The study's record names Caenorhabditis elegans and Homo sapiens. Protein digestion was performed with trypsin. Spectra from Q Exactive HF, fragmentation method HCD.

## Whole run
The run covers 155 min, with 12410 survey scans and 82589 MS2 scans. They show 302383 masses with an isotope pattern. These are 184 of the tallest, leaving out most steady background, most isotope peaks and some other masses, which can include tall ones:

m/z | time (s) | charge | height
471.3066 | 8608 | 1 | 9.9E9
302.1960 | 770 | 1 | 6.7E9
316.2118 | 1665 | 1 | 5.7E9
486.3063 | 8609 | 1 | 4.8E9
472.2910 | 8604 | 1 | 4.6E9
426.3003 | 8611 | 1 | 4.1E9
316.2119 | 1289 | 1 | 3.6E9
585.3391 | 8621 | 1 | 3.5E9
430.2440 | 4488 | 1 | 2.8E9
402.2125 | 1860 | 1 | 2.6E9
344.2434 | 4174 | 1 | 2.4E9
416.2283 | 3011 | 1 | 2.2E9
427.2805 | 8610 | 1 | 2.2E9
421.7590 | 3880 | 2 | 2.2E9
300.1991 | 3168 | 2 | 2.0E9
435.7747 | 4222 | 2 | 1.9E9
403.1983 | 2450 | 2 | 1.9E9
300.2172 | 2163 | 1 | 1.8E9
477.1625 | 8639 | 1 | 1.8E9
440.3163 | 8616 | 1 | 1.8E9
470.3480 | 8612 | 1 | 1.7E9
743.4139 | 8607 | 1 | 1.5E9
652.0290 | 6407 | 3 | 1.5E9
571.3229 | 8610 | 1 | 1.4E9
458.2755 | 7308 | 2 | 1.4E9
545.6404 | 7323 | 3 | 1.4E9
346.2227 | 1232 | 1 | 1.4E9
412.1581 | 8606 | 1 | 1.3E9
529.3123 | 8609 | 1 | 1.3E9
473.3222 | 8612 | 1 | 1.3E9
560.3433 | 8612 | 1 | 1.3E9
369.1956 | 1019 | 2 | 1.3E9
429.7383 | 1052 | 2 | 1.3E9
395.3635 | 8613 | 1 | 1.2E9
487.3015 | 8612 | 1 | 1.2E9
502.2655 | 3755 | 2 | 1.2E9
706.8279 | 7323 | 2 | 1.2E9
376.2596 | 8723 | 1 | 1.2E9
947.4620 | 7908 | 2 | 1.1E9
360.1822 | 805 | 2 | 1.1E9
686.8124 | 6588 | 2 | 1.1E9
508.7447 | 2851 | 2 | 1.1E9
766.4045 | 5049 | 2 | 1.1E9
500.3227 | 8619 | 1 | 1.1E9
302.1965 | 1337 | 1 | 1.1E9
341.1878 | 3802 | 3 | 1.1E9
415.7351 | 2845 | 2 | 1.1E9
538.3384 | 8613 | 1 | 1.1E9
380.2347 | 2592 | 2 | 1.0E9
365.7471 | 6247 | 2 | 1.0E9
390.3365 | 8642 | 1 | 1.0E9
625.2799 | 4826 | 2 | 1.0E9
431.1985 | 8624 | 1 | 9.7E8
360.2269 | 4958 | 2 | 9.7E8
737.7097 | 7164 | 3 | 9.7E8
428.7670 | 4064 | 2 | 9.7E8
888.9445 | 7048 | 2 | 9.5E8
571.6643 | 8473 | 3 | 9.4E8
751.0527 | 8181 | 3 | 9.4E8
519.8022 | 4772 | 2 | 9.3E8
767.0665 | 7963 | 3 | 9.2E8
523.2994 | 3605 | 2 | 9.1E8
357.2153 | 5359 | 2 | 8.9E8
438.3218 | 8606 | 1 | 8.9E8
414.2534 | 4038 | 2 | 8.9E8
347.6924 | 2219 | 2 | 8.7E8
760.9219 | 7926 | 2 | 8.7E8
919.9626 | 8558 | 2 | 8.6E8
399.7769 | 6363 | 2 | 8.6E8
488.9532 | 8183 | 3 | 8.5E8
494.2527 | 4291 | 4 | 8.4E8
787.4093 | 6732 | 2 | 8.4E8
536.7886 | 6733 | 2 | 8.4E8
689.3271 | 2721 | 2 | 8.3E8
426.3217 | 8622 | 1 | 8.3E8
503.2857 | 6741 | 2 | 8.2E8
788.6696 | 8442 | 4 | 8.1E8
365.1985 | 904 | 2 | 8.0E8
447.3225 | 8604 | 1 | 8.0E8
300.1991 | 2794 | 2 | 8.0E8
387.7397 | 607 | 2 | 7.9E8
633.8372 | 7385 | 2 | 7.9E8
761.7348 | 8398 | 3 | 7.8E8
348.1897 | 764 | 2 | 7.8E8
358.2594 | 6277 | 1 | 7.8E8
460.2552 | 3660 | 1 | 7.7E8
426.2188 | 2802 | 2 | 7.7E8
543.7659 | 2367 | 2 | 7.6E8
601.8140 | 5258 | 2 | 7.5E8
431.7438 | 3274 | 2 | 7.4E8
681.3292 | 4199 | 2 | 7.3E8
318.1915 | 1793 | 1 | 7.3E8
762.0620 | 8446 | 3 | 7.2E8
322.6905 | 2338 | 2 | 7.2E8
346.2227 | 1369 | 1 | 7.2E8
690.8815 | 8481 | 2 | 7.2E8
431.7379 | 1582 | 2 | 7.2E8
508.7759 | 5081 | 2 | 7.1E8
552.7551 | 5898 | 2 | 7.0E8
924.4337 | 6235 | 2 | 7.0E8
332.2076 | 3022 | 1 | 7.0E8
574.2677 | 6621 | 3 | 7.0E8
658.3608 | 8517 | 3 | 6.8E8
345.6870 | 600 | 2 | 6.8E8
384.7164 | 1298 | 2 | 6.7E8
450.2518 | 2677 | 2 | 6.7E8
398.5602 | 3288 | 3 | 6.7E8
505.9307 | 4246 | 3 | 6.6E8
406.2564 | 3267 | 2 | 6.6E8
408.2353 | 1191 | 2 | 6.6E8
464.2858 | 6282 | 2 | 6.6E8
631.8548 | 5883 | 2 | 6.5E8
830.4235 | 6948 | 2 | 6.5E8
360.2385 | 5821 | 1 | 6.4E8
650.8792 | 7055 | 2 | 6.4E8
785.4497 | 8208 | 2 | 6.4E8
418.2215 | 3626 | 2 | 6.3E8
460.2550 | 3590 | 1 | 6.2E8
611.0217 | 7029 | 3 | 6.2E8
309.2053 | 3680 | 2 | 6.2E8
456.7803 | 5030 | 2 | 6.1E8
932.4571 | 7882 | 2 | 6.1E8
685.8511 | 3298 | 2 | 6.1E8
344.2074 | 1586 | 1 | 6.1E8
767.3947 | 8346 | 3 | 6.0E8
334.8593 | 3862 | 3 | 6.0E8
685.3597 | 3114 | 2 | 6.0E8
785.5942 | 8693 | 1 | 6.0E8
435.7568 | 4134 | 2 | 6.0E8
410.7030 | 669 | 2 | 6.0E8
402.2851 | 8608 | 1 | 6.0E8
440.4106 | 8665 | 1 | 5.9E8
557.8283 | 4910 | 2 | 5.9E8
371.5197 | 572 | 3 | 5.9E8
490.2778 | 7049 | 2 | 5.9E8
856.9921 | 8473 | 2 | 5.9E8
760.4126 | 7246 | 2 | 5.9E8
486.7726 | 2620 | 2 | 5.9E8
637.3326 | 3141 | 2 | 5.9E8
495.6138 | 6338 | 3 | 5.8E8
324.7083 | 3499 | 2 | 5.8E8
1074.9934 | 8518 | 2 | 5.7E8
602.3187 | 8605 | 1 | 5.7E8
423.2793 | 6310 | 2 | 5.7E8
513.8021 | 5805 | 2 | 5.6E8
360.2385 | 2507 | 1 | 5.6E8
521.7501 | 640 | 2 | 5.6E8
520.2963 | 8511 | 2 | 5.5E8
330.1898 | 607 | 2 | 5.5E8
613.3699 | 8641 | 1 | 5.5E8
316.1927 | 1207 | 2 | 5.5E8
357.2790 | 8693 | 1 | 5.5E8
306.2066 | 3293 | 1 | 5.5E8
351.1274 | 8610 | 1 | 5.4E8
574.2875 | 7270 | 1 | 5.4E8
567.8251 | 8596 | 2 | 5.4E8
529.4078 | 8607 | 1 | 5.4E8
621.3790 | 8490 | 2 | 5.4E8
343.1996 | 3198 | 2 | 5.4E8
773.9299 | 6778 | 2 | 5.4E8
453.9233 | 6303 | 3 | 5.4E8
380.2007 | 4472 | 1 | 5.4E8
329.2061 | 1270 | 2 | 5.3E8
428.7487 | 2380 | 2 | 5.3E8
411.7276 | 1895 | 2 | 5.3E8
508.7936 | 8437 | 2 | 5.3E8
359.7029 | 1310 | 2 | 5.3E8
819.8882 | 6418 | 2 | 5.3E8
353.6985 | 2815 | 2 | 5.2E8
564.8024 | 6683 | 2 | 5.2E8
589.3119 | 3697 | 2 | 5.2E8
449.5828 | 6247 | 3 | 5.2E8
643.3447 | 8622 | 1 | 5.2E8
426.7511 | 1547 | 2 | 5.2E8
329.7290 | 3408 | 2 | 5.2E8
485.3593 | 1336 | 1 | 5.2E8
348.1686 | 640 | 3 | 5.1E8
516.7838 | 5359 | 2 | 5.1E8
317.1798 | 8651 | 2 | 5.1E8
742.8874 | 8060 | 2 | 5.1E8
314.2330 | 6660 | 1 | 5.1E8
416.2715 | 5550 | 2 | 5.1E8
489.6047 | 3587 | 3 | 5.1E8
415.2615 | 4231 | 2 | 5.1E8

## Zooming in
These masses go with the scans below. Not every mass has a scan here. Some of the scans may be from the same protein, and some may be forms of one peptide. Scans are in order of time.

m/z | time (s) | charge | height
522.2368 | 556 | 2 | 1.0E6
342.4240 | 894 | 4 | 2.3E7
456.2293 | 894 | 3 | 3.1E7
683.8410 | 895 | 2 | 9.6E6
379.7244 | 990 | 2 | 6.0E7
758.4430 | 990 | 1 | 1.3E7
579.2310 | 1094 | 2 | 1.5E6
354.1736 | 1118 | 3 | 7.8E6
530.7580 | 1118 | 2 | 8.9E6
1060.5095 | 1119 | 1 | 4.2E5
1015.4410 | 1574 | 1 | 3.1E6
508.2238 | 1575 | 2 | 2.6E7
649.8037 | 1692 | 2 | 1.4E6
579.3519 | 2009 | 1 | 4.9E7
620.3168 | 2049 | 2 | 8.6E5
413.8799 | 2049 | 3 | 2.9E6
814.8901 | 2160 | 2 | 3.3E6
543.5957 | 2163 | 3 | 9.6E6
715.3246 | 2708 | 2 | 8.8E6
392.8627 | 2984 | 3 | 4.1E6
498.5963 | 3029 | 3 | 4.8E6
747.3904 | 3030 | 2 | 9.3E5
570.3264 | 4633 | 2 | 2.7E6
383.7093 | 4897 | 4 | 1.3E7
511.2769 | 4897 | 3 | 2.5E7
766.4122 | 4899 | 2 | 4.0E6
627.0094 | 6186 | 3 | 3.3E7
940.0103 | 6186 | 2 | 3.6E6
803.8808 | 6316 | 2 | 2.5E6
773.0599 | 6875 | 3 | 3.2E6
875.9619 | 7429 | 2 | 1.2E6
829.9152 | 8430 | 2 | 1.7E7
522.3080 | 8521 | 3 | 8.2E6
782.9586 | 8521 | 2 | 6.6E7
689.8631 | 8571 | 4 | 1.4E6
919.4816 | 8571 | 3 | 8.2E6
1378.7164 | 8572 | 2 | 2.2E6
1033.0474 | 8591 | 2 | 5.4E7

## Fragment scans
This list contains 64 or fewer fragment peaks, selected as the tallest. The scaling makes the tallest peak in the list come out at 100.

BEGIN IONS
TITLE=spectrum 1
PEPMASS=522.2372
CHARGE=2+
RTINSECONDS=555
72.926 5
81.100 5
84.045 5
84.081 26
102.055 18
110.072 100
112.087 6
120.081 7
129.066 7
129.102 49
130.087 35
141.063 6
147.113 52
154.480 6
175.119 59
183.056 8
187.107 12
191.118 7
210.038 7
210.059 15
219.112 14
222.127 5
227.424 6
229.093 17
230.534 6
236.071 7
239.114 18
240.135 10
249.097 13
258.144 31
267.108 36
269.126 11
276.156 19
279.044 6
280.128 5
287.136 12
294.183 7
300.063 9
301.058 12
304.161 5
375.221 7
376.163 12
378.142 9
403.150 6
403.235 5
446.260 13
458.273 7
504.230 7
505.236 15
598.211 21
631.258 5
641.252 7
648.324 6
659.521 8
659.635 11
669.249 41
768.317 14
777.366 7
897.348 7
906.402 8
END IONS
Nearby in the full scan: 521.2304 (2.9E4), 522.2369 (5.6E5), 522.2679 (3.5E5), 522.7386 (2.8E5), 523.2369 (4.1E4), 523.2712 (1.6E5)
Best candidate: HEESDAVEK 0.99
Peak annotations:
84.045,imm E-18
84.081,imm K-17
102.055,imm E
110.072,imm H
129.102,y1-18
130.087,y1-17
147.113,y1
239.114,a2
249.097,b2-18
258.144,y2-18
267.108,b2
276.156,y2
375.221,y3
378.142,b3-18
446.260,y4
598.211,b5
641.252,a6
648.324,y6
669.249,b6
768.317,b7
777.366,y7
897.348,b8
906.402,y8

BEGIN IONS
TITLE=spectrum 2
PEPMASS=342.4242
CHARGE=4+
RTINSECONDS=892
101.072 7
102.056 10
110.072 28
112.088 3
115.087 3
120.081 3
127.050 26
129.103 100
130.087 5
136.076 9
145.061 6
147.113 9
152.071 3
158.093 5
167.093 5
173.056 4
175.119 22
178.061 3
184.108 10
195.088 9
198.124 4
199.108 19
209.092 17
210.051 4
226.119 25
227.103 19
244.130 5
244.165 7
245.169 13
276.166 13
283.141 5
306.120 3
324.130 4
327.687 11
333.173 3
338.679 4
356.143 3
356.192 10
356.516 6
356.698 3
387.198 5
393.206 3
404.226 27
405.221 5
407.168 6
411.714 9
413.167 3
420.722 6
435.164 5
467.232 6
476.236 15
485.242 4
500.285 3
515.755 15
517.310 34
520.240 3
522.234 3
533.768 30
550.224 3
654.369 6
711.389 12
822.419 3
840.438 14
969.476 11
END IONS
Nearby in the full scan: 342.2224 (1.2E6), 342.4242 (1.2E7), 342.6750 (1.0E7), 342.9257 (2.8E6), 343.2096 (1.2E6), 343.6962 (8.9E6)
Best candidate: GDKPEEGHLQTR 0.99
Peak annotations:
101.072,imm Q
102.056,imm E
110.072,imm H
112.088,imm R-17
145.061,a2
158.093,y1-17
167.093,int GH-28
173.056,b2
175.119,y1
195.088,int GH
199.108,int PE-28
209.092,int PE-18
227.103,int PE
244.130,int DK
276.166,y2
283.141,b3-18
306.120,int EGH-18
324.130,int EGH
327.687,y5^2+
356.143,int PEE
387.198,y3-17
404.226,y3
411.714,y7-18^2+
413.167,int PEEG
420.722,y7^2+
476.236,y8-18^2+
485.242,y8^2+
500.285,y4-17
517.310,y4
533.768,y9^2+
550.224,int PEEGH
654.369,y5
711.389,y6
822.419,y7-18
840.438,y7
969.476,y8

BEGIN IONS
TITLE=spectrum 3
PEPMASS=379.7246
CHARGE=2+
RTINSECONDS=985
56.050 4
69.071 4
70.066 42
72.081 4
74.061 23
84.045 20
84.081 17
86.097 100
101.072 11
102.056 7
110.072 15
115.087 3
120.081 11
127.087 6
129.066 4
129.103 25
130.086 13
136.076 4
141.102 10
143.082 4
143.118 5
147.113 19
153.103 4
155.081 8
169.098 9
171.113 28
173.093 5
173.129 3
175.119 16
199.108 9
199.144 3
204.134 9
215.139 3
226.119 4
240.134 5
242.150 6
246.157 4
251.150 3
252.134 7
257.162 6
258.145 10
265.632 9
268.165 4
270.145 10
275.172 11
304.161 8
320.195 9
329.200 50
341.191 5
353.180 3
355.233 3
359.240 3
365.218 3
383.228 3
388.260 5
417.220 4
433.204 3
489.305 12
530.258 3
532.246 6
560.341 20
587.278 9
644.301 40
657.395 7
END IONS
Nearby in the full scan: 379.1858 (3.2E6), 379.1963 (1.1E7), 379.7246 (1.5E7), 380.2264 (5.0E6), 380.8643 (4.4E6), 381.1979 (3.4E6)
Best candidate: TPATIQK 0.99
Peak annotations:
70.066,imm P
74.061,a1
84.045,imm Q-17
84.081,imm K-17
86.097,imm L/I
101.072,imm Q
129.103,y1-18
130.086,y1-17
141.102,int PA-28
147.113,y1
155.081,int AT-18
169.098,int PA
171.113,a2
173.093,int AT
199.108,b2
215.139,int TI
242.150,a3
252.134,b3-18
257.162,y2-18
258.145,y2-17
270.145,b3
275.172,y2
320.195,y6-18^2+
329.200,y6^2+
353.180,b4-18
383.228,int PATI
388.260,y3
489.305,y4
560.341,y5
657.395,y6
Another precursor seems to contribute: IGGPEER [z=2] - y1 175.119, y2 304.161, y3 433.204, y4 530.258, y5 587.278, y6 644.301

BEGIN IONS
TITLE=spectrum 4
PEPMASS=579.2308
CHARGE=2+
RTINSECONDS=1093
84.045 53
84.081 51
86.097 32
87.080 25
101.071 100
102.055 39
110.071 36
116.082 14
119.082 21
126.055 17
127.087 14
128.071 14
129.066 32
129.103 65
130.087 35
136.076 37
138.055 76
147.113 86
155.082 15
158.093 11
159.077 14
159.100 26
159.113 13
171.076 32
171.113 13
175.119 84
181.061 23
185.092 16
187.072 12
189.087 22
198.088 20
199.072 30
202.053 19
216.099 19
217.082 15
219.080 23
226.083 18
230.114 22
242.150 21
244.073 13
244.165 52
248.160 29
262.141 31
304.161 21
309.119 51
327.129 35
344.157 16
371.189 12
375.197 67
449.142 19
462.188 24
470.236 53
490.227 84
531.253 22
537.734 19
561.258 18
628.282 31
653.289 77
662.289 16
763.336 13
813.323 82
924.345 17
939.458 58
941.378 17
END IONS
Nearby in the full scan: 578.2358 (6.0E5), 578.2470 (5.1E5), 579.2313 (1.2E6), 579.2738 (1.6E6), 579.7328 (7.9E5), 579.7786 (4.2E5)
Best candidate: ESQC(cam)YDAER 0.99
Peak annotations:
84.045,imm E-18
101.071,imm Q
102.055,a1
136.076,imm Y
158.093,y1-17
175.119,y1
189.087,a2
199.072,b2-18
217.082,b2
304.161,y2
327.129,b3-18
375.197,y3
462.188,y7-18^2+
490.227,y4
653.289,y5
813.323,y6
924.345,y7-17
941.378,y7

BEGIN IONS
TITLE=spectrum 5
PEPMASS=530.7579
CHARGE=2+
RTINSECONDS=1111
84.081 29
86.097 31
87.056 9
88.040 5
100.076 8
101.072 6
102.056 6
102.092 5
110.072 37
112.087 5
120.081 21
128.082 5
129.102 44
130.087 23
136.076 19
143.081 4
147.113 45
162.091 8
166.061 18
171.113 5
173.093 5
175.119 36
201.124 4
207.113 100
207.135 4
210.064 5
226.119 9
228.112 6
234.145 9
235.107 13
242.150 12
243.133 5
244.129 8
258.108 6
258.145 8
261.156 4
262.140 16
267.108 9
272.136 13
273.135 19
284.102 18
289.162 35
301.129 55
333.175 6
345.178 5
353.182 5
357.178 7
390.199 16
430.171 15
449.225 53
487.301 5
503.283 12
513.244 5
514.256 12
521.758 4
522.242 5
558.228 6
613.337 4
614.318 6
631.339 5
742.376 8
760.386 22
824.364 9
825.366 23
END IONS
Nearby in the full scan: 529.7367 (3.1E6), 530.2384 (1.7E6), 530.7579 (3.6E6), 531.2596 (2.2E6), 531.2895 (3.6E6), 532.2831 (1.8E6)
Best candidate: YHEQLGADK 0.99
Peak annotations:
84.081,imm K-17
86.097,imm L/I
88.040,imm D
101.072,imm Q
102.056,imm E
110.072,imm H
129.102,y1-18
130.087,y1-17
136.076,imm Y
147.113,y1
171.113,int LG
242.150,int QL
244.129,y2-18
258.108,int EQ
262.140,y2
267.108,int HE
273.135,a2
301.129,b2
333.175,y3
357.178,int LGAD
390.199,y4
430.171,b3
449.225,y8^2+
503.283,y5
521.758,precursor-18^2+
522.242,precursor-17^2+
558.228,b4
613.337,y6-18
614.318,y6-17
631.339,y6
742.376,y7-18
760.386,y7

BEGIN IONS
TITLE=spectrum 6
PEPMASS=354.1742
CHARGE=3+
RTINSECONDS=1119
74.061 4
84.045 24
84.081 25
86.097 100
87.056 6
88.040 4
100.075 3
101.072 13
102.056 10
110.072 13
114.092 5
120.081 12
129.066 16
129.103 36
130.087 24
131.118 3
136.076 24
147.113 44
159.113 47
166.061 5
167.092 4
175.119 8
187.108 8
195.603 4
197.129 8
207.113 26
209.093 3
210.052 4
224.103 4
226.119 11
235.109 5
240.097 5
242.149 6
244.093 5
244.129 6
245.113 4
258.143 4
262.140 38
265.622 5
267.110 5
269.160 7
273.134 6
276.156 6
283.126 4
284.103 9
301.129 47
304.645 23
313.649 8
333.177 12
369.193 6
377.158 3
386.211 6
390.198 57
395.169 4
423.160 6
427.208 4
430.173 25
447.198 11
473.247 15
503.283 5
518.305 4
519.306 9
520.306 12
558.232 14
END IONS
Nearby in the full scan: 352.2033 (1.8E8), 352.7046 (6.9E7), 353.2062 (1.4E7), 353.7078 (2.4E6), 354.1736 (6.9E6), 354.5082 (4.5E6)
The same neutral mass as scan 5, at another charge and at about the same time. Shared peaks include that scan's b2, b3, b4, y1, y2, y3, y4 and y5.
Best candidate: YHEQLGADK 0.99
Peak annotations:
74.061,y1^2+
84.045,imm E-18
84.081,imm K-17
86.097,imm L/I
88.040,imm D
101.072,imm Q
102.056,imm E
110.072,imm H
129.066,int GA
129.103,y1-18
130.087,y1-17
136.076,imm Y
147.113,y1
167.092,y3^2+
195.603,y4^2+
242.149,int QL
244.093,int GAD
244.129,y2-18
245.113,y2-17
262.140,y2
267.110,int HE
273.134,a2
301.129,b2
333.177,y3
377.158,int HEQ-18
390.198,y4
395.169,int HEQ
430.173,b3
503.283,y5
558.232,b4

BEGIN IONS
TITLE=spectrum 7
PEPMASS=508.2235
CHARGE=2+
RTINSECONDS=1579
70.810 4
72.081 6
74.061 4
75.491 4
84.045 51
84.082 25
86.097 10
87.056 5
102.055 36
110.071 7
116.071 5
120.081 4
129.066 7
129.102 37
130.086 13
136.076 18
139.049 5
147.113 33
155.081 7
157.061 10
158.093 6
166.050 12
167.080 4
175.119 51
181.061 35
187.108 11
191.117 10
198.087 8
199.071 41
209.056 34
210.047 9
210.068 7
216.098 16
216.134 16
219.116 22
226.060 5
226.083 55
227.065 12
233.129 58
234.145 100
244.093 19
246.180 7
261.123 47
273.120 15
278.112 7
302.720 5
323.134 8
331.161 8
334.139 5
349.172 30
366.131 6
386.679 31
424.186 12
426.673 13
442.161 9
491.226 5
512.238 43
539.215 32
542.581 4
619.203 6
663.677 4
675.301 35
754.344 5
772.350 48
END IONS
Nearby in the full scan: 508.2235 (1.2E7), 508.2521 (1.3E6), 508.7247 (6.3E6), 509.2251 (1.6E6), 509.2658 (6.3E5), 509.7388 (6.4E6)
Best candidate: ENPYYDSK 0.99
Peak annotations:
84.045,imm E-18
84.082,imm K-17
87.056,imm N
102.055,a1
129.102,y1-18
130.086,y1-17
136.076,imm Y
147.113,y1
216.098,a2
216.134,y2-18
226.083,b2-18
227.065,b2-17
233.129,int PY-28
234.145,y2
244.093,b2
261.123,int PY
323.134,b3-18
331.161,y3-18
349.172,y3
366.131,int YDS
386.679,y6^2+
424.186,int PYY
442.161,int YYD
512.238,y4
539.215,int PYYD
675.301,y5
754.344,y6-18
772.350,y6

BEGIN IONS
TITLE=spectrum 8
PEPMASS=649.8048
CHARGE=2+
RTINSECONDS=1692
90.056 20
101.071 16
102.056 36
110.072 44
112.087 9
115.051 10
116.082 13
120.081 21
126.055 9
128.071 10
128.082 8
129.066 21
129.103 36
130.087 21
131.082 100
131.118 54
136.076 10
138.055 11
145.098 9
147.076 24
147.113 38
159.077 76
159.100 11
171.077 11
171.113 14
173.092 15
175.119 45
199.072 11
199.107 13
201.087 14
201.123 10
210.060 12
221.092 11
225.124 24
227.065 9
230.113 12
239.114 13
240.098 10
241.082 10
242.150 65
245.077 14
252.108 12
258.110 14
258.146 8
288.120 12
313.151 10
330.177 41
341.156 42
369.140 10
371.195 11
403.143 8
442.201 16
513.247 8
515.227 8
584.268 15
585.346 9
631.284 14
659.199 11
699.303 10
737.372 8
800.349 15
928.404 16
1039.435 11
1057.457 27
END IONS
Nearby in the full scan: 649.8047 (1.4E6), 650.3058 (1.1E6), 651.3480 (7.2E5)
Best candidate: IQEGATDAATHNA 0.99
Peak annotations:
90.056,y1
101.071,imm Q
102.056,imm E
110.072,imm H
225.124,b2-17
230.113,int GAT
242.150,b2
288.120,int ATD
341.156,y3
371.195,b3
442.201,y4
513.247,y5
584.268,y6
699.303,y7
800.349,y8
928.404,y10
1039.435,y11-18
1057.457,y11

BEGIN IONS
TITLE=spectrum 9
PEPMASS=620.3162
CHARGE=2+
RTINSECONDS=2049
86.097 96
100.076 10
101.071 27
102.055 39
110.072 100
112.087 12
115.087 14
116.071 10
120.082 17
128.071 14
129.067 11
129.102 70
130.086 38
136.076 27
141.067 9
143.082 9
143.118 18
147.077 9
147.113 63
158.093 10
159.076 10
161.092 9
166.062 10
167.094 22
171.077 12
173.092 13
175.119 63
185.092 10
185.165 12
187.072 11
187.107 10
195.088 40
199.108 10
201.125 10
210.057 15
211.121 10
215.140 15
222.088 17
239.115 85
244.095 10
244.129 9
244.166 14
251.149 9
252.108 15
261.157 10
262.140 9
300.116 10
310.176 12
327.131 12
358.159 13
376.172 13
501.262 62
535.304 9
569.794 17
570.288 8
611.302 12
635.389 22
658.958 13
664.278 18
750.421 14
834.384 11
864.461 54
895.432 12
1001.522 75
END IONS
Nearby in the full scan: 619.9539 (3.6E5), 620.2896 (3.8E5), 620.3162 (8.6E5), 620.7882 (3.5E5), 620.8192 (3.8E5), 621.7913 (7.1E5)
Best candidate: THHNDTFLVR 0.99
Peak annotations:
86.097,imm L/I
110.072,imm H
112.087,imm R-17
120.082,imm F
158.093,y1-17
175.119,y1
211.121,a2
239.115,b2
252.108,int HN
358.159,b3-18
376.172,b3
501.262,y8^2+
569.794,y9^2+
635.389,y5
750.421,y6
864.461,y7
1001.522,y8

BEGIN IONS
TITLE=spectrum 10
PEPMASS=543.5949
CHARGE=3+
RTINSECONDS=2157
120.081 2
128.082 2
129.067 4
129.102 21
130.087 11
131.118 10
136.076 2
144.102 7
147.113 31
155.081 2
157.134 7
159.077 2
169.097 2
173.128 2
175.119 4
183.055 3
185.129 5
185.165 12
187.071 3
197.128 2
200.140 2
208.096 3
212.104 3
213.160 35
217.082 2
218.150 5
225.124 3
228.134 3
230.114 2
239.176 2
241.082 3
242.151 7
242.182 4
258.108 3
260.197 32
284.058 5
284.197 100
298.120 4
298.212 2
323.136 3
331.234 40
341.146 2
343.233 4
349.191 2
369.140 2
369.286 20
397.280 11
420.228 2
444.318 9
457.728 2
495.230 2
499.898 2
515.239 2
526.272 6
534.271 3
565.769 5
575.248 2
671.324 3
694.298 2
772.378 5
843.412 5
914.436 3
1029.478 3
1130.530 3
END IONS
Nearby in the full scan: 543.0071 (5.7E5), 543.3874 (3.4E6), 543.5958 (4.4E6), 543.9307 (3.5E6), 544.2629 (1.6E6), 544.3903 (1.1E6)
Relative to scan 8, the neutral mass is about 330.17 Da heavier. The peaks in common include scan 8's b2. Shifted by that mass: scan 8's y1 to 420.228 (y4 here), y3 to 671.324 (y6 here), y4 to 772.378 (y7 here), y5 to 843.412 (y8 here), y7 to 1029.478 (y10 here).
Best candidate: IQEGATDAATHNAMAK 0.99
Peak annotations:
129.102,y1-18
130.087,y1-17
147.113,y1
200.140,y2-18
218.150,y2
225.124,b2-17
242.151,b2
349.191,y3
420.228,y4
457.728,y9^2+
515.239,y10^2+
534.271,y5
565.769,y11^2+
671.324,y6
772.378,y7
843.412,y8
1029.478,y10
1130.530,y11

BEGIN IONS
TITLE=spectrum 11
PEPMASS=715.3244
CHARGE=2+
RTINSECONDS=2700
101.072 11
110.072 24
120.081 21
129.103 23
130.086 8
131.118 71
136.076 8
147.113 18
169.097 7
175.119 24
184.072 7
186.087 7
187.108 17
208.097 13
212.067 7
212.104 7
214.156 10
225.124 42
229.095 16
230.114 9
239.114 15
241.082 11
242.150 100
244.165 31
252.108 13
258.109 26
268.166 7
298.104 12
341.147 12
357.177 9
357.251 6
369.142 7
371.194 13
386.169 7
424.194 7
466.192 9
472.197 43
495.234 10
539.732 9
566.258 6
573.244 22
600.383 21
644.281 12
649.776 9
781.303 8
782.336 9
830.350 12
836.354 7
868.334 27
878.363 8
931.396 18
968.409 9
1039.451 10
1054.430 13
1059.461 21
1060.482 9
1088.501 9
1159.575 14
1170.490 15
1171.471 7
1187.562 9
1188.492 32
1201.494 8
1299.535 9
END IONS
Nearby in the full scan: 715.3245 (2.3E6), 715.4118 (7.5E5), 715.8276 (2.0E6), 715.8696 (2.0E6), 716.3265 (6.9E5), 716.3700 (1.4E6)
Compared with scan 8, the neutral mass is about 131.04 Da heavier. Shared peaks include that scan's b2 and b3. Moved by the same mass: that scan's y3 to 472.197 (y4 here), y4 to 573.244 (y5 here), y5 to 644.281 (y6 here), y7 to 830.350 (y8 here), y8 to 931.396 (y9 here).
Best candidate: IQEGATDAATHNAM 0.99
Peak annotations:
101.072,imm Q
110.072,imm H
212.104,int GAT-18
214.156,a2
225.124,b2-17
230.114,int GAT
242.150,b2
258.109,int EGA
371.194,b3
386.169,int QEGA
424.194,int ATHN
472.197,y4
573.244,y5
644.281,y6
649.776,y13-18^2+
830.350,y8
931.396,y9
1059.461,y11
1170.490,y12-18
1171.471,y12-17
1188.492,y12
1299.535,y13-17

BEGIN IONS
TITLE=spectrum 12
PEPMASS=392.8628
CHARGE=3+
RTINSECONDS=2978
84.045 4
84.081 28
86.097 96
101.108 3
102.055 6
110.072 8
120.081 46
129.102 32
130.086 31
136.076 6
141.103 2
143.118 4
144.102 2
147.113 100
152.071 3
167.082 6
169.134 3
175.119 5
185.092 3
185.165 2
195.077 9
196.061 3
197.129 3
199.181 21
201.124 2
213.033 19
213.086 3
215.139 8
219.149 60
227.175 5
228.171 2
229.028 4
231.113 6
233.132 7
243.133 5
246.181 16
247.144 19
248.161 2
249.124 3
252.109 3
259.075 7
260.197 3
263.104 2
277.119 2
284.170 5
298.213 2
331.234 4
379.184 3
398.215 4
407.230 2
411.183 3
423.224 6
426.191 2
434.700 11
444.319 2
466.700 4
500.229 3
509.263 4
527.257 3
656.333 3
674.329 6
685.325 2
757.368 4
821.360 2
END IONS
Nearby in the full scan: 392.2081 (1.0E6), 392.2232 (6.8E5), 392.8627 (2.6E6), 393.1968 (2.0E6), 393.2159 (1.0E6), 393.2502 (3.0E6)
Best candidate: LIEM(ox)FENHK 0.99
Peak annotations:
84.045,imm E-18
84.081,imm K-17
86.097,imm L/I
101.108,imm K
102.055,imm E
110.072,imm H
120.081,imm F
129.102,y1-18
130.086,y1-17
147.113,y1
199.181,a2
215.139,int IE-28
227.175,b2
243.133,int IE
249.124,int FE-28
252.109,int NH
277.119,int FE
284.170,y2
379.184,y6-64^2+
398.215,y3
411.183,y6^2+
466.700,y7-18^2+
527.257,y4
674.329,y5
821.360,y6

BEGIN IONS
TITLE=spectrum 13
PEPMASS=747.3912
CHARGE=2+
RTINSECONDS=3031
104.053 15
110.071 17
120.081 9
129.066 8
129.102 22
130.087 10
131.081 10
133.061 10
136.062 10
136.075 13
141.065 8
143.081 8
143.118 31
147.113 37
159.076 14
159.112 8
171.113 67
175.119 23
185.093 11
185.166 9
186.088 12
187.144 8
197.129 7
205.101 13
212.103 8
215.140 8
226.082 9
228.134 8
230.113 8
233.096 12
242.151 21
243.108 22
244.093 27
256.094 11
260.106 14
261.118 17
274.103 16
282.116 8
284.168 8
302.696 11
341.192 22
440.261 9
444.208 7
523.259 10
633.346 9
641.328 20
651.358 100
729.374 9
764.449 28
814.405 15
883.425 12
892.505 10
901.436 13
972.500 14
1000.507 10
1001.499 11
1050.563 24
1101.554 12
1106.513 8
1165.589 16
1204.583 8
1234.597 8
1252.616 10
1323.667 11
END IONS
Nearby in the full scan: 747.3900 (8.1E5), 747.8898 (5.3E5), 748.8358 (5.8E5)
Best candidate: VAASDGTQLPNVGHK 0.99
Peak annotations:
110.071,imm H
129.102,y1-18
130.087,y1-17
131.081,int AS-28
141.065,int AS-18
143.081,int AA
143.118,a2
147.113,y1
159.076,int AS
171.113,b2
212.103,int PN
230.113,int TQ
242.151,b3
256.094,int ASD-18
274.103,int ASD
284.168,y2
341.192,y3
440.261,y4
444.208,b5
651.358,y6
764.449,y7
892.505,y8
1050.563,y10
1165.589,y11
1234.597,y12-18
1252.616,y12
1323.667,y13

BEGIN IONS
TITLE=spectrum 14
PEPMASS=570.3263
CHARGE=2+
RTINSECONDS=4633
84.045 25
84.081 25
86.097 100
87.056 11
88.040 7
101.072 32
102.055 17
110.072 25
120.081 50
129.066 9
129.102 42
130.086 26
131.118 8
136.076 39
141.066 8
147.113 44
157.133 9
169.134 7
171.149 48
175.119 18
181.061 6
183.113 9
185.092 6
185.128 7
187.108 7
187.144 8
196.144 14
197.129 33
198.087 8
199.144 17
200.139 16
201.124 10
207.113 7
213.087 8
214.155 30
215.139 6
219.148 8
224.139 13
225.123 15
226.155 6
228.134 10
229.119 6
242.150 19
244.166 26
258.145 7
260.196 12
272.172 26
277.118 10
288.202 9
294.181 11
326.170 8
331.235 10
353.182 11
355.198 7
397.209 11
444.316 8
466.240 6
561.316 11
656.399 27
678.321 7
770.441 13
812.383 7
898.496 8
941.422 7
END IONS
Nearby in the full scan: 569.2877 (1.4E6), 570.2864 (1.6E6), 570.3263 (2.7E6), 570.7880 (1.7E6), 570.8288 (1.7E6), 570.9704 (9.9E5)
Best candidate: QLQNPDLALK 0.99
Peak annotations:
84.045,imm Q-17
84.081,imm K-17
86.097,imm L/I
87.056,imm N
88.040,imm D
101.072,a1
129.102,y1-18
130.086,y1-17
147.113,y1
214.155,a2
224.139,b2-18
225.123,b2-17
242.150,b2
260.196,y2
326.170,int PDL
331.235,y3
353.182,b3-17
397.209,int PDLA
444.316,y4
466.240,b4-18
561.316,precursor-18^2+
656.399,y6
678.321,b6-18
770.441,y7
898.496,y8

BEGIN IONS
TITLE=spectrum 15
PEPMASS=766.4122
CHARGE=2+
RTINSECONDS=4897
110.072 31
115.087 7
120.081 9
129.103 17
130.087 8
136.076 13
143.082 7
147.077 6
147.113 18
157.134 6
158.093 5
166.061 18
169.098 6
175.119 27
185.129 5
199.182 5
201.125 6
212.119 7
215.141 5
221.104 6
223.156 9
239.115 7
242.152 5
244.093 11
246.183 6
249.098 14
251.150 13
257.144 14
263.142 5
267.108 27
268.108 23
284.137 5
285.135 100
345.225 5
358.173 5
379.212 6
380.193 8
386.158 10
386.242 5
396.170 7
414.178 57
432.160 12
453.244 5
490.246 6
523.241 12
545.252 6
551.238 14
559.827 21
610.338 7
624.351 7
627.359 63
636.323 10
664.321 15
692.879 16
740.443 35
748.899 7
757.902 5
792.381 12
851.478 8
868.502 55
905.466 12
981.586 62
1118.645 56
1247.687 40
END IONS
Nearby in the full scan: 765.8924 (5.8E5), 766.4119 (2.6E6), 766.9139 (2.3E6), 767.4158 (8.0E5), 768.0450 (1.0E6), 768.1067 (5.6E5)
Best candidate: FHEHLQLPNAGIR 0.99
Peak annotations:
110.072,imm H
120.081,imm F
158.093,y1-17
175.119,y1
223.156,int HL-28
239.115,int HE-28
242.152,int LQ
249.098,int HE-18
251.150,int HL
267.108,int HE
285.135,b2
345.225,y3
379.212,int HLQ
380.193,int EHL
396.170,b3-18
414.178,b3
453.244,int QLPN
523.241,a4
551.238,b4
559.827,y10^2+
610.338,y6-17
624.351,y11^2+
627.359,y6
636.323,a5
664.321,b5
692.879,y12^2+
740.443,y7
757.902,precursor-17^2+
792.381,b6
851.478,y8-17
868.502,y8
905.466,b7
981.586,y9
1118.645,y10
1247.687,y11

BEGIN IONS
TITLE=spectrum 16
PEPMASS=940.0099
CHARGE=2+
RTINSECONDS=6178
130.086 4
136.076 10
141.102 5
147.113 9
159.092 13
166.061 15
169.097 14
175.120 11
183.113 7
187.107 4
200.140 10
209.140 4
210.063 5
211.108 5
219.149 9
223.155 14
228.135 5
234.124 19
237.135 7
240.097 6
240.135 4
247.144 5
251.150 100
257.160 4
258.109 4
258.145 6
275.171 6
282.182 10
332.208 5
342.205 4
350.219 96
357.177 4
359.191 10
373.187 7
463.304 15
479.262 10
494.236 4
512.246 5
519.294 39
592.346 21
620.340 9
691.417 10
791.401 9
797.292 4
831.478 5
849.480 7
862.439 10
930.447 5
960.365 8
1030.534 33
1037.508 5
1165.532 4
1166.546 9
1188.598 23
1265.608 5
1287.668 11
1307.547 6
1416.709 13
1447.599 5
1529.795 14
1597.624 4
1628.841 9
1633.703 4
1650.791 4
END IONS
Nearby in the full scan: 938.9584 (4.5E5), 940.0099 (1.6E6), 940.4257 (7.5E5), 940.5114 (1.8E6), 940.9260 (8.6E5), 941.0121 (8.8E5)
Best candidate: LHVIEVGTPAAGNTPFQK 0.99
Peak annotations:
130.086,y1-17
141.102,int PA-28
147.113,y1
169.097,int PA
209.140,int HV-28
223.155,a2
237.135,int HV
240.135,int PAA
251.150,b2
257.160,y2-18
258.145,y2-17
275.171,y2
332.208,b3-18
342.205,int VIE
350.219,b3
373.187,int PFQ
463.304,b4
479.262,int HVIE
512.246,int PAAGNT
519.294,y4
592.346,b5
620.340,y5
691.417,b6
791.401,y7
831.478,b8-18
849.480,b8
862.439,y8
1030.534,y10
1188.598,y12
1287.668,y13
1416.709,y14
1529.795,y15

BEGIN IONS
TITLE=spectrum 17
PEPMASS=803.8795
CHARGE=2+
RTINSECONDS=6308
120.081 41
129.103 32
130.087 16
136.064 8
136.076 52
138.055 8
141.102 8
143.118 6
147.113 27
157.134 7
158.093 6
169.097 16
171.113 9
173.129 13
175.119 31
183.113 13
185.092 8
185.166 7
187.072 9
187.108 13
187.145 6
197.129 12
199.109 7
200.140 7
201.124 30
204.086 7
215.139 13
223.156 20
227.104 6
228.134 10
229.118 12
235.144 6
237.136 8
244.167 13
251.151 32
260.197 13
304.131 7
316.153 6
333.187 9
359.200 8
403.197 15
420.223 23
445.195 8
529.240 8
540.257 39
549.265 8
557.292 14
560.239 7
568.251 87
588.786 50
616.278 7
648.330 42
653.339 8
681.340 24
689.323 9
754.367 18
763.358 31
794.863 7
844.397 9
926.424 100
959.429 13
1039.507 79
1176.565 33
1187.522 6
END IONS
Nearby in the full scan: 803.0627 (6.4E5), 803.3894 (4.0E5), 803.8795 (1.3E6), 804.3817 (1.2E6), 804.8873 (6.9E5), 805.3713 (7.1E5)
Best candidate: (pyro)-QGYVHLYDVESGTR 0.99
Peak annotations:
136.076,imm Y
158.093,y1-17
175.119,y1
201.124,int VE-28
223.156,int HL-28
229.118,int VE
237.136,int VH
251.151,int HL
304.131,a3
316.153,int VES
333.187,y3
403.197,y4-17
420.223,y4
529.240,int HLYD
540.257,a5
549.265,y5
568.251,b5
588.786,y10^2+
648.330,y6
653.339,a6
681.340,b6
763.358,y7
794.863,precursor-18^2+
844.397,b7
926.424,y8
959.429,b8
1039.507,y9
1176.565,y10
1187.522,b10

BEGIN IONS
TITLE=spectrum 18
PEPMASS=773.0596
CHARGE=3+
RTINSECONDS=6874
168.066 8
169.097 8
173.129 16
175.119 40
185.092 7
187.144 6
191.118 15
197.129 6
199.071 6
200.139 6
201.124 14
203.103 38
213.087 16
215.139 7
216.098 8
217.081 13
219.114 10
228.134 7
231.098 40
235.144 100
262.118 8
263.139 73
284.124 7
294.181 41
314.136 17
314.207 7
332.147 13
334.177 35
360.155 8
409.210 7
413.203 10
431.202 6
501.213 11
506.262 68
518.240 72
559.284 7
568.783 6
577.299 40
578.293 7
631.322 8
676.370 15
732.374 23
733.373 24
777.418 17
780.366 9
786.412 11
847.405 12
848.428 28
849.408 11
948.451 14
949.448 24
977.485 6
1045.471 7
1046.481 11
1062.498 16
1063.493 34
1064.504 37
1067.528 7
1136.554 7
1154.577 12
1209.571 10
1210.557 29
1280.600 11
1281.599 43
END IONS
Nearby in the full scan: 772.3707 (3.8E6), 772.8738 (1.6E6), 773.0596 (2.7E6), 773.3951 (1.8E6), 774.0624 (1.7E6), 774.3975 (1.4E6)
Best candidate: TETVLLTHGDSVSEATVAPDFK 0.99
Peak annotations:
203.103,a2
213.087,b2-18
231.098,b2
284.124,int APD
294.181,y2
314.136,b3-18
314.207,int TVL
332.147,b3
360.155,int PDF
409.210,y3
413.203,b4-18
506.262,y4
559.284,y5-18
568.783,b11-18^2+
577.299,y5
676.370,y6
777.418,y7
780.366,y15^2+
977.485,y9
1067.528,b10
1136.554,b11-18
1154.577,b11
Another precursor seems to contribute: YVAFNTDTIPMDR [z=2] - y1 175.119, b2 263.139, b3 334.177, y4 518.240, y5 631.322, y6 732.374, y7 847.405, y8 948.451, y11 1280.600

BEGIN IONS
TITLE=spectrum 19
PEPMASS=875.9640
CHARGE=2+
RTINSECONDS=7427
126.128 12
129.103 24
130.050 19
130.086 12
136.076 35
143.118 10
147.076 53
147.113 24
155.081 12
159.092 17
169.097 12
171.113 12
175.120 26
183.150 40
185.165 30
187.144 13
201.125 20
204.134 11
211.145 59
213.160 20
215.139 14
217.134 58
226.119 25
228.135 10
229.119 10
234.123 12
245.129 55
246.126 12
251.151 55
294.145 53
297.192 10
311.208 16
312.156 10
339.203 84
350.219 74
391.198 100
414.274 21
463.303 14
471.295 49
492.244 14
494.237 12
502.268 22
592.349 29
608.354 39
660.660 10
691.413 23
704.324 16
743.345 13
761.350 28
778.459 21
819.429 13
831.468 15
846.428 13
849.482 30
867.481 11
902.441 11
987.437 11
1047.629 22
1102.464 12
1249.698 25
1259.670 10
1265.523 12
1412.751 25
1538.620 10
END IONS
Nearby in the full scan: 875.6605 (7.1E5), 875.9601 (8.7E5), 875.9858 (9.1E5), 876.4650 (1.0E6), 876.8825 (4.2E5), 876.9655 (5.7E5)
Against scan 16, the neutral mass is about 128.09 Da lighter. Shared peaks include that scan's b2, b3, b4, b5, b6 and b8. Shifted by that mass: that scan's y2 to 147.076 (y1 here), y4 to 391.198 (y3 here), y5 to 492.244 (y4 here), y10 to 902.441 (y9 here).
Best candidate: LHVIEVGTPAAGNTPFQ 0.99
Peak annotations:
130.050,y1-17
147.076,y1
251.151,b2
294.145,y2
350.219,b3
391.198,y3
463.303,b4
492.244,y4
592.349,b5
691.413,b6
819.429,y16^2+
831.468,b8-18
849.482,b8
902.441,y9
1259.670,b13

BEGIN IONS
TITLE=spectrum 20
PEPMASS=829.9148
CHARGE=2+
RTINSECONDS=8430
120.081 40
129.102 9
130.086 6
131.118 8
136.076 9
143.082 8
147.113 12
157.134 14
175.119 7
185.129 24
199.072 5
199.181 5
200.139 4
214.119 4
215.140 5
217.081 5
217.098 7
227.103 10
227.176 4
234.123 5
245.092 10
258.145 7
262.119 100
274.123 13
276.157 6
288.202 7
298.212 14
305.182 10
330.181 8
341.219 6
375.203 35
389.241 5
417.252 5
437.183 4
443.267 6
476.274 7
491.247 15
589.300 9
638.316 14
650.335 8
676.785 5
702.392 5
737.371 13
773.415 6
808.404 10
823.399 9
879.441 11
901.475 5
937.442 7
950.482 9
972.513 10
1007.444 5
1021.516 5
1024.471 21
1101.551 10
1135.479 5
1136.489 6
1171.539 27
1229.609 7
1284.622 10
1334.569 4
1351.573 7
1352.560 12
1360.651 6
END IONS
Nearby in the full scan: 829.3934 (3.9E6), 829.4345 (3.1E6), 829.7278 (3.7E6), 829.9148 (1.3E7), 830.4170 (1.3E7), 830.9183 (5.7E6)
Best candidate: FNLLFSNGQFGESAK 0.99
Peak annotations:
120.081,imm F
129.102,y1-18
130.086,y1-17
147.113,y1
199.072,int ES-18
199.181,int LL-28
200.139,y2-18
217.081,int ES
227.176,int LL
234.123,a2
245.092,b2-17
262.119,b2
305.182,y3
341.219,int NLL
375.203,b3
491.247,y5
638.316,y6
823.399,y8
937.442,y9
1007.444,y10-17
1021.516,b9
1024.471,y10
1171.539,y11
1284.622,y12
Another precursor seems to contribute: LC(cam)YVAHDFESELAAAASSSSLEK [z=3] - b2 274.123, y2 276.157, y3 389.241, b3 437.183, y4 476.274, y6 650.335, y7 737.371, y8 808.404, y9 879.441, y10 950.482, b11 1351.573

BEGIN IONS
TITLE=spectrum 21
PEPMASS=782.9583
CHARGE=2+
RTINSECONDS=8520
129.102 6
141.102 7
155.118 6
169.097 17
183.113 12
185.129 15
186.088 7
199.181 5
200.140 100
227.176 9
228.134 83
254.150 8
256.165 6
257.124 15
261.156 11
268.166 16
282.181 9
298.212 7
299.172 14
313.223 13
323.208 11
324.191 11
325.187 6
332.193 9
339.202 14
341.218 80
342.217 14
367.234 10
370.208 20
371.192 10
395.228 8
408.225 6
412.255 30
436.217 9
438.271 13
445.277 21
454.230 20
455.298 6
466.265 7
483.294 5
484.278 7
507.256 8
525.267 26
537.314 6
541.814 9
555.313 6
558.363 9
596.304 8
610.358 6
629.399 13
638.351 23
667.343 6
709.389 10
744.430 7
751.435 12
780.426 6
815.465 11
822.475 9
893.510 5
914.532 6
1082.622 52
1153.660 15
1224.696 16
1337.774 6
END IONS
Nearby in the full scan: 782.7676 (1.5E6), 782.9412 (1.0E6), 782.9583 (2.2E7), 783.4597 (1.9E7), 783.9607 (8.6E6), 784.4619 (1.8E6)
Best candidate: NLLAAPAVADAILANK 0.99
Peak annotations:
129.102,y1-18
141.102,int AP-28
169.097,int AP
185.129,int LA
186.088,int AN
199.181,int LL-28
200.140,a2
227.176,int LL
228.134,b2
256.165,int LAA
261.156,y2
268.166,int PAV
298.212,int LLA
299.172,int LAN
313.223,a3
323.208,b3-18
324.191,b3-17
332.193,y3
339.202,int APAV
341.218,b3
371.192,int ADAI
395.228,b4-17
412.255,b4
445.277,y4
454.230,int PAVAD
455.298,a5
466.265,b5-17
483.294,b5
484.278,y10-18^2+
525.267,int PAVADA
541.814,y11^2+
558.363,y5
629.399,y6
744.430,y7
815.465,y8
914.532,y9
1082.622,y11
1153.660,y12
1224.696,y13
1337.774,y14

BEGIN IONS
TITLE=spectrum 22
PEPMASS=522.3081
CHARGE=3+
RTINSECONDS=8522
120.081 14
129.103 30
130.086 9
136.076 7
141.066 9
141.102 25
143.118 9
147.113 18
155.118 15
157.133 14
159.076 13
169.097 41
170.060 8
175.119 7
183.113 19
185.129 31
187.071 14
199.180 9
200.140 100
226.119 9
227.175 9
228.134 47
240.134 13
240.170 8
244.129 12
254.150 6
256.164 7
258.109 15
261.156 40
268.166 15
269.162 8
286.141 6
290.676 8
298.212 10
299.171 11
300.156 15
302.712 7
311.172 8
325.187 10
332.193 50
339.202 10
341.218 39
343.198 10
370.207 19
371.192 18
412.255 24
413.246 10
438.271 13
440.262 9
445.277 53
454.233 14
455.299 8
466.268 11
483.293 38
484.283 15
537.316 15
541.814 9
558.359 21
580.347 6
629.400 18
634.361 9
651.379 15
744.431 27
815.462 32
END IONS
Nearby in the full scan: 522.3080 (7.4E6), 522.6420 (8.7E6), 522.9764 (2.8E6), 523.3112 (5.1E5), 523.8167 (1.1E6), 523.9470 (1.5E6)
The same neutral mass as scan 21, in a different charge state and at about the same time. Shared peaks include scan 21's y2, y3, y4, y5, y6, y7, y8 and y11^2+.
Best candidate: NLLAAPAVADAILANK 0.99
Peak annotations:
129.103,y1-18
130.086,y1-17
141.102,int AP-28
147.113,y1
157.133,int LA-28
159.076,int AD-28
169.097,int AP
185.129,int LA
187.071,int AD
199.180,int LL-28
200.140,a2
227.175,int LL
228.134,b2
240.134,int AAP
244.129,y2-17
256.164,int LAA
258.109,int ADA
261.156,y2
268.166,int PAV
286.141,int VAD
298.212,int LLA
299.171,int LAN
300.156,int DAI
311.172,int AAPA
332.193,y3
339.202,int APAV
341.218,b3
371.192,int ADAI
412.255,b4
445.277,y4
454.233,int PAVAD
455.299,a5
466.268,b5-17
483.293,b5
484.283,y10-18^2+
541.814,y11^2+
558.359,y5
580.347,b6
629.400,y6
634.361,b7-17
651.379,b7
744.431,y7
815.462,y8

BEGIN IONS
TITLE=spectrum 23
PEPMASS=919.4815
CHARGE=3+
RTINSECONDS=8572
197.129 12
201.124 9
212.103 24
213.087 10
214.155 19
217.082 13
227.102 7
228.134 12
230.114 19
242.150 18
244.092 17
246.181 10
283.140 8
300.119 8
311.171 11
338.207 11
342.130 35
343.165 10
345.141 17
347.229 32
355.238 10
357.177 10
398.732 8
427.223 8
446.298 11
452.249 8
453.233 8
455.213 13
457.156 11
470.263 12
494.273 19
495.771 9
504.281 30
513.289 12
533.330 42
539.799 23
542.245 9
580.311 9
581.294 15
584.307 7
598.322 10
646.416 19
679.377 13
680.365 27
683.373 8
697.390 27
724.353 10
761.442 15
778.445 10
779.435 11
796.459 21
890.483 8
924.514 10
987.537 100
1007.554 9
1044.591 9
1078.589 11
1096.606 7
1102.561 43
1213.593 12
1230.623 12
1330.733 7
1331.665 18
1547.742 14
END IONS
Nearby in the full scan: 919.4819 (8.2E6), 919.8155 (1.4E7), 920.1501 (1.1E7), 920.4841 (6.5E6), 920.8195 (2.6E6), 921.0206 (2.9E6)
Best candidate: QLIDQVVQTALSETQDPEDISVTVK 0.99
Peak annotations:
201.124,int LS
212.103,int QT-18
213.087,int DP
214.155,a2
217.082,int SE
227.102,int PE
228.134,int QV
230.114,int QT
242.150,b2
244.092,int DQ
246.181,y2
338.207,b3-17
342.130,int DPE
345.141,int TQD
347.229,y3
355.238,b3
357.177,int IDQ
446.298,y4
452.249,b4-18
453.233,b4-17
455.213,int PEDI
457.156,int DPED
470.263,b4
494.273,y9^2+
533.330,y5
542.245,int PEDIS
580.311,b5-18
581.294,b5-17
598.322,b5
646.416,y6
679.377,b6-18
680.365,b6-17
697.390,b6
761.442,y7
778.445,b7-18
779.435,b7-17
796.459,b7
890.483,y8
924.514,b8
987.537,y9
1007.554,b9-18
1078.589,b10-18
1096.606,b10
1102.561,y10
1213.593,y11-17
1230.623,y11
1331.665,y12
1547.742,y14

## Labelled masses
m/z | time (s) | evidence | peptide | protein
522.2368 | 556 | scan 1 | HEESDAVEK | gmps-1
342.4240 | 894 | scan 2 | GDKPEEGHLQTR | chc-1
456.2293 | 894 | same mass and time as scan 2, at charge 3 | GDKPEEGHLQTR | chc-1
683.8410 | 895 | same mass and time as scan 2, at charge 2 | GDKPEEGHLQTR | chc-1
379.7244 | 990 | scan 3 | TPATIQK | chc-1
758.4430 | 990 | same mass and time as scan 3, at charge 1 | TPATIQK | chc-1
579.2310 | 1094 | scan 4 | ESQC(cam)YDAER | chc-1
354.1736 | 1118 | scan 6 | YHEQLGADK | chc-1
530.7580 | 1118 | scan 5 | YHEQLGADK | chc-1
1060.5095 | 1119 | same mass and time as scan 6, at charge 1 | YHEQLGADK | chc-1
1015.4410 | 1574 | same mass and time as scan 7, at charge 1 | ENPYYDSK | chc-1
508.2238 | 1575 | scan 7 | ENPYYDSK | chc-1
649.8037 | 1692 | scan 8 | IQEGATDAATHNA | chc-1
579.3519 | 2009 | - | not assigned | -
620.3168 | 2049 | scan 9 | THHNDTFLVR | gmps-1
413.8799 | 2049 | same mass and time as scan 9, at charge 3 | THHNDTFLVR | gmps-1
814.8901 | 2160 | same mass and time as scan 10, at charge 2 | IQEGATDAATHNAMAK | chc-1
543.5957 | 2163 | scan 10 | IQEGATDAATHNAMAK | chc-1
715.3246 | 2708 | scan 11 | IQEGATDAATHNAM | chc-1
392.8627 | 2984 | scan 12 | LIEM(ox)FENHK | chc-1
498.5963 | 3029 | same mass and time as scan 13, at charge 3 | VAASDGTQLPNVGHK | gmps-1
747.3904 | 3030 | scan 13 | VAASDGTQLPNVGHK | gmps-1
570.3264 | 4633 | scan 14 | QLQNPDLALK | chc-1
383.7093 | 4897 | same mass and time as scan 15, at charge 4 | FHEHLQLPNAGIR | chc-1
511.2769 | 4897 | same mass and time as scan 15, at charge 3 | FHEHLQLPNAGIR | chc-1
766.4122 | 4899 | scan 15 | FHEHLQLPNAGIR | chc-1
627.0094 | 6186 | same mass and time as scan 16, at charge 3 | LHVIEVGTPAAGNTPFQK | chc-1
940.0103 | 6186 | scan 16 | LHVIEVGTPAAGNTPFQK | chc-1
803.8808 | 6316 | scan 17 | (pyro)-QGYVHLYDVESGTR | chc-1
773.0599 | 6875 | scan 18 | TETVLLTHGDSVSEATVAPDFK | gmps-1
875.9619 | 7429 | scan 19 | LHVIEVGTPAAGNTPFQ | chc-1
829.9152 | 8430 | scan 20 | FNLLFSNGQFGESAK | chc-1
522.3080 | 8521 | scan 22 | NLLAAPAVADAILANK | chc-1
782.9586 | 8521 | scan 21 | NLLAAPAVADAILANK | chc-1
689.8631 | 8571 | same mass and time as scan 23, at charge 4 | QLIDQVVQTALSETQDPEDISVTVK | chc-1
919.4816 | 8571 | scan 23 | QLIDQVVQTALSETQDPEDISVTVK | chc-1
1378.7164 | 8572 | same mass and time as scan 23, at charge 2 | QLIDQVVQTALSETQDPEDISVTVK | chc-1
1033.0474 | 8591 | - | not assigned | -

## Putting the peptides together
- Scans 1, 9, 13 and 18: 4 peptides of Probable GMP synthase [glutamine-hydrolyzing] (gmps-1, Q09580). These scans cover residues 180-201, 313-321, 416-425 and 645-659 of its 745 residues.
- Scans 2, 3, 4, 5, 6, 7, 8, 10, 11, 12, 14, 15, 16, 17, 19, 20, 21, 22 and 23: 17 peptides of Probable clathrin heavy chain 1 (chc-1, P34574). These scans cover residues 7-19, 226-243, 277-290, 339-348, 366-380, 392-398, 574-585, 590-605, 691-708, 752-760, 868-883, 898-905 and 971-995 of its 1681 residues.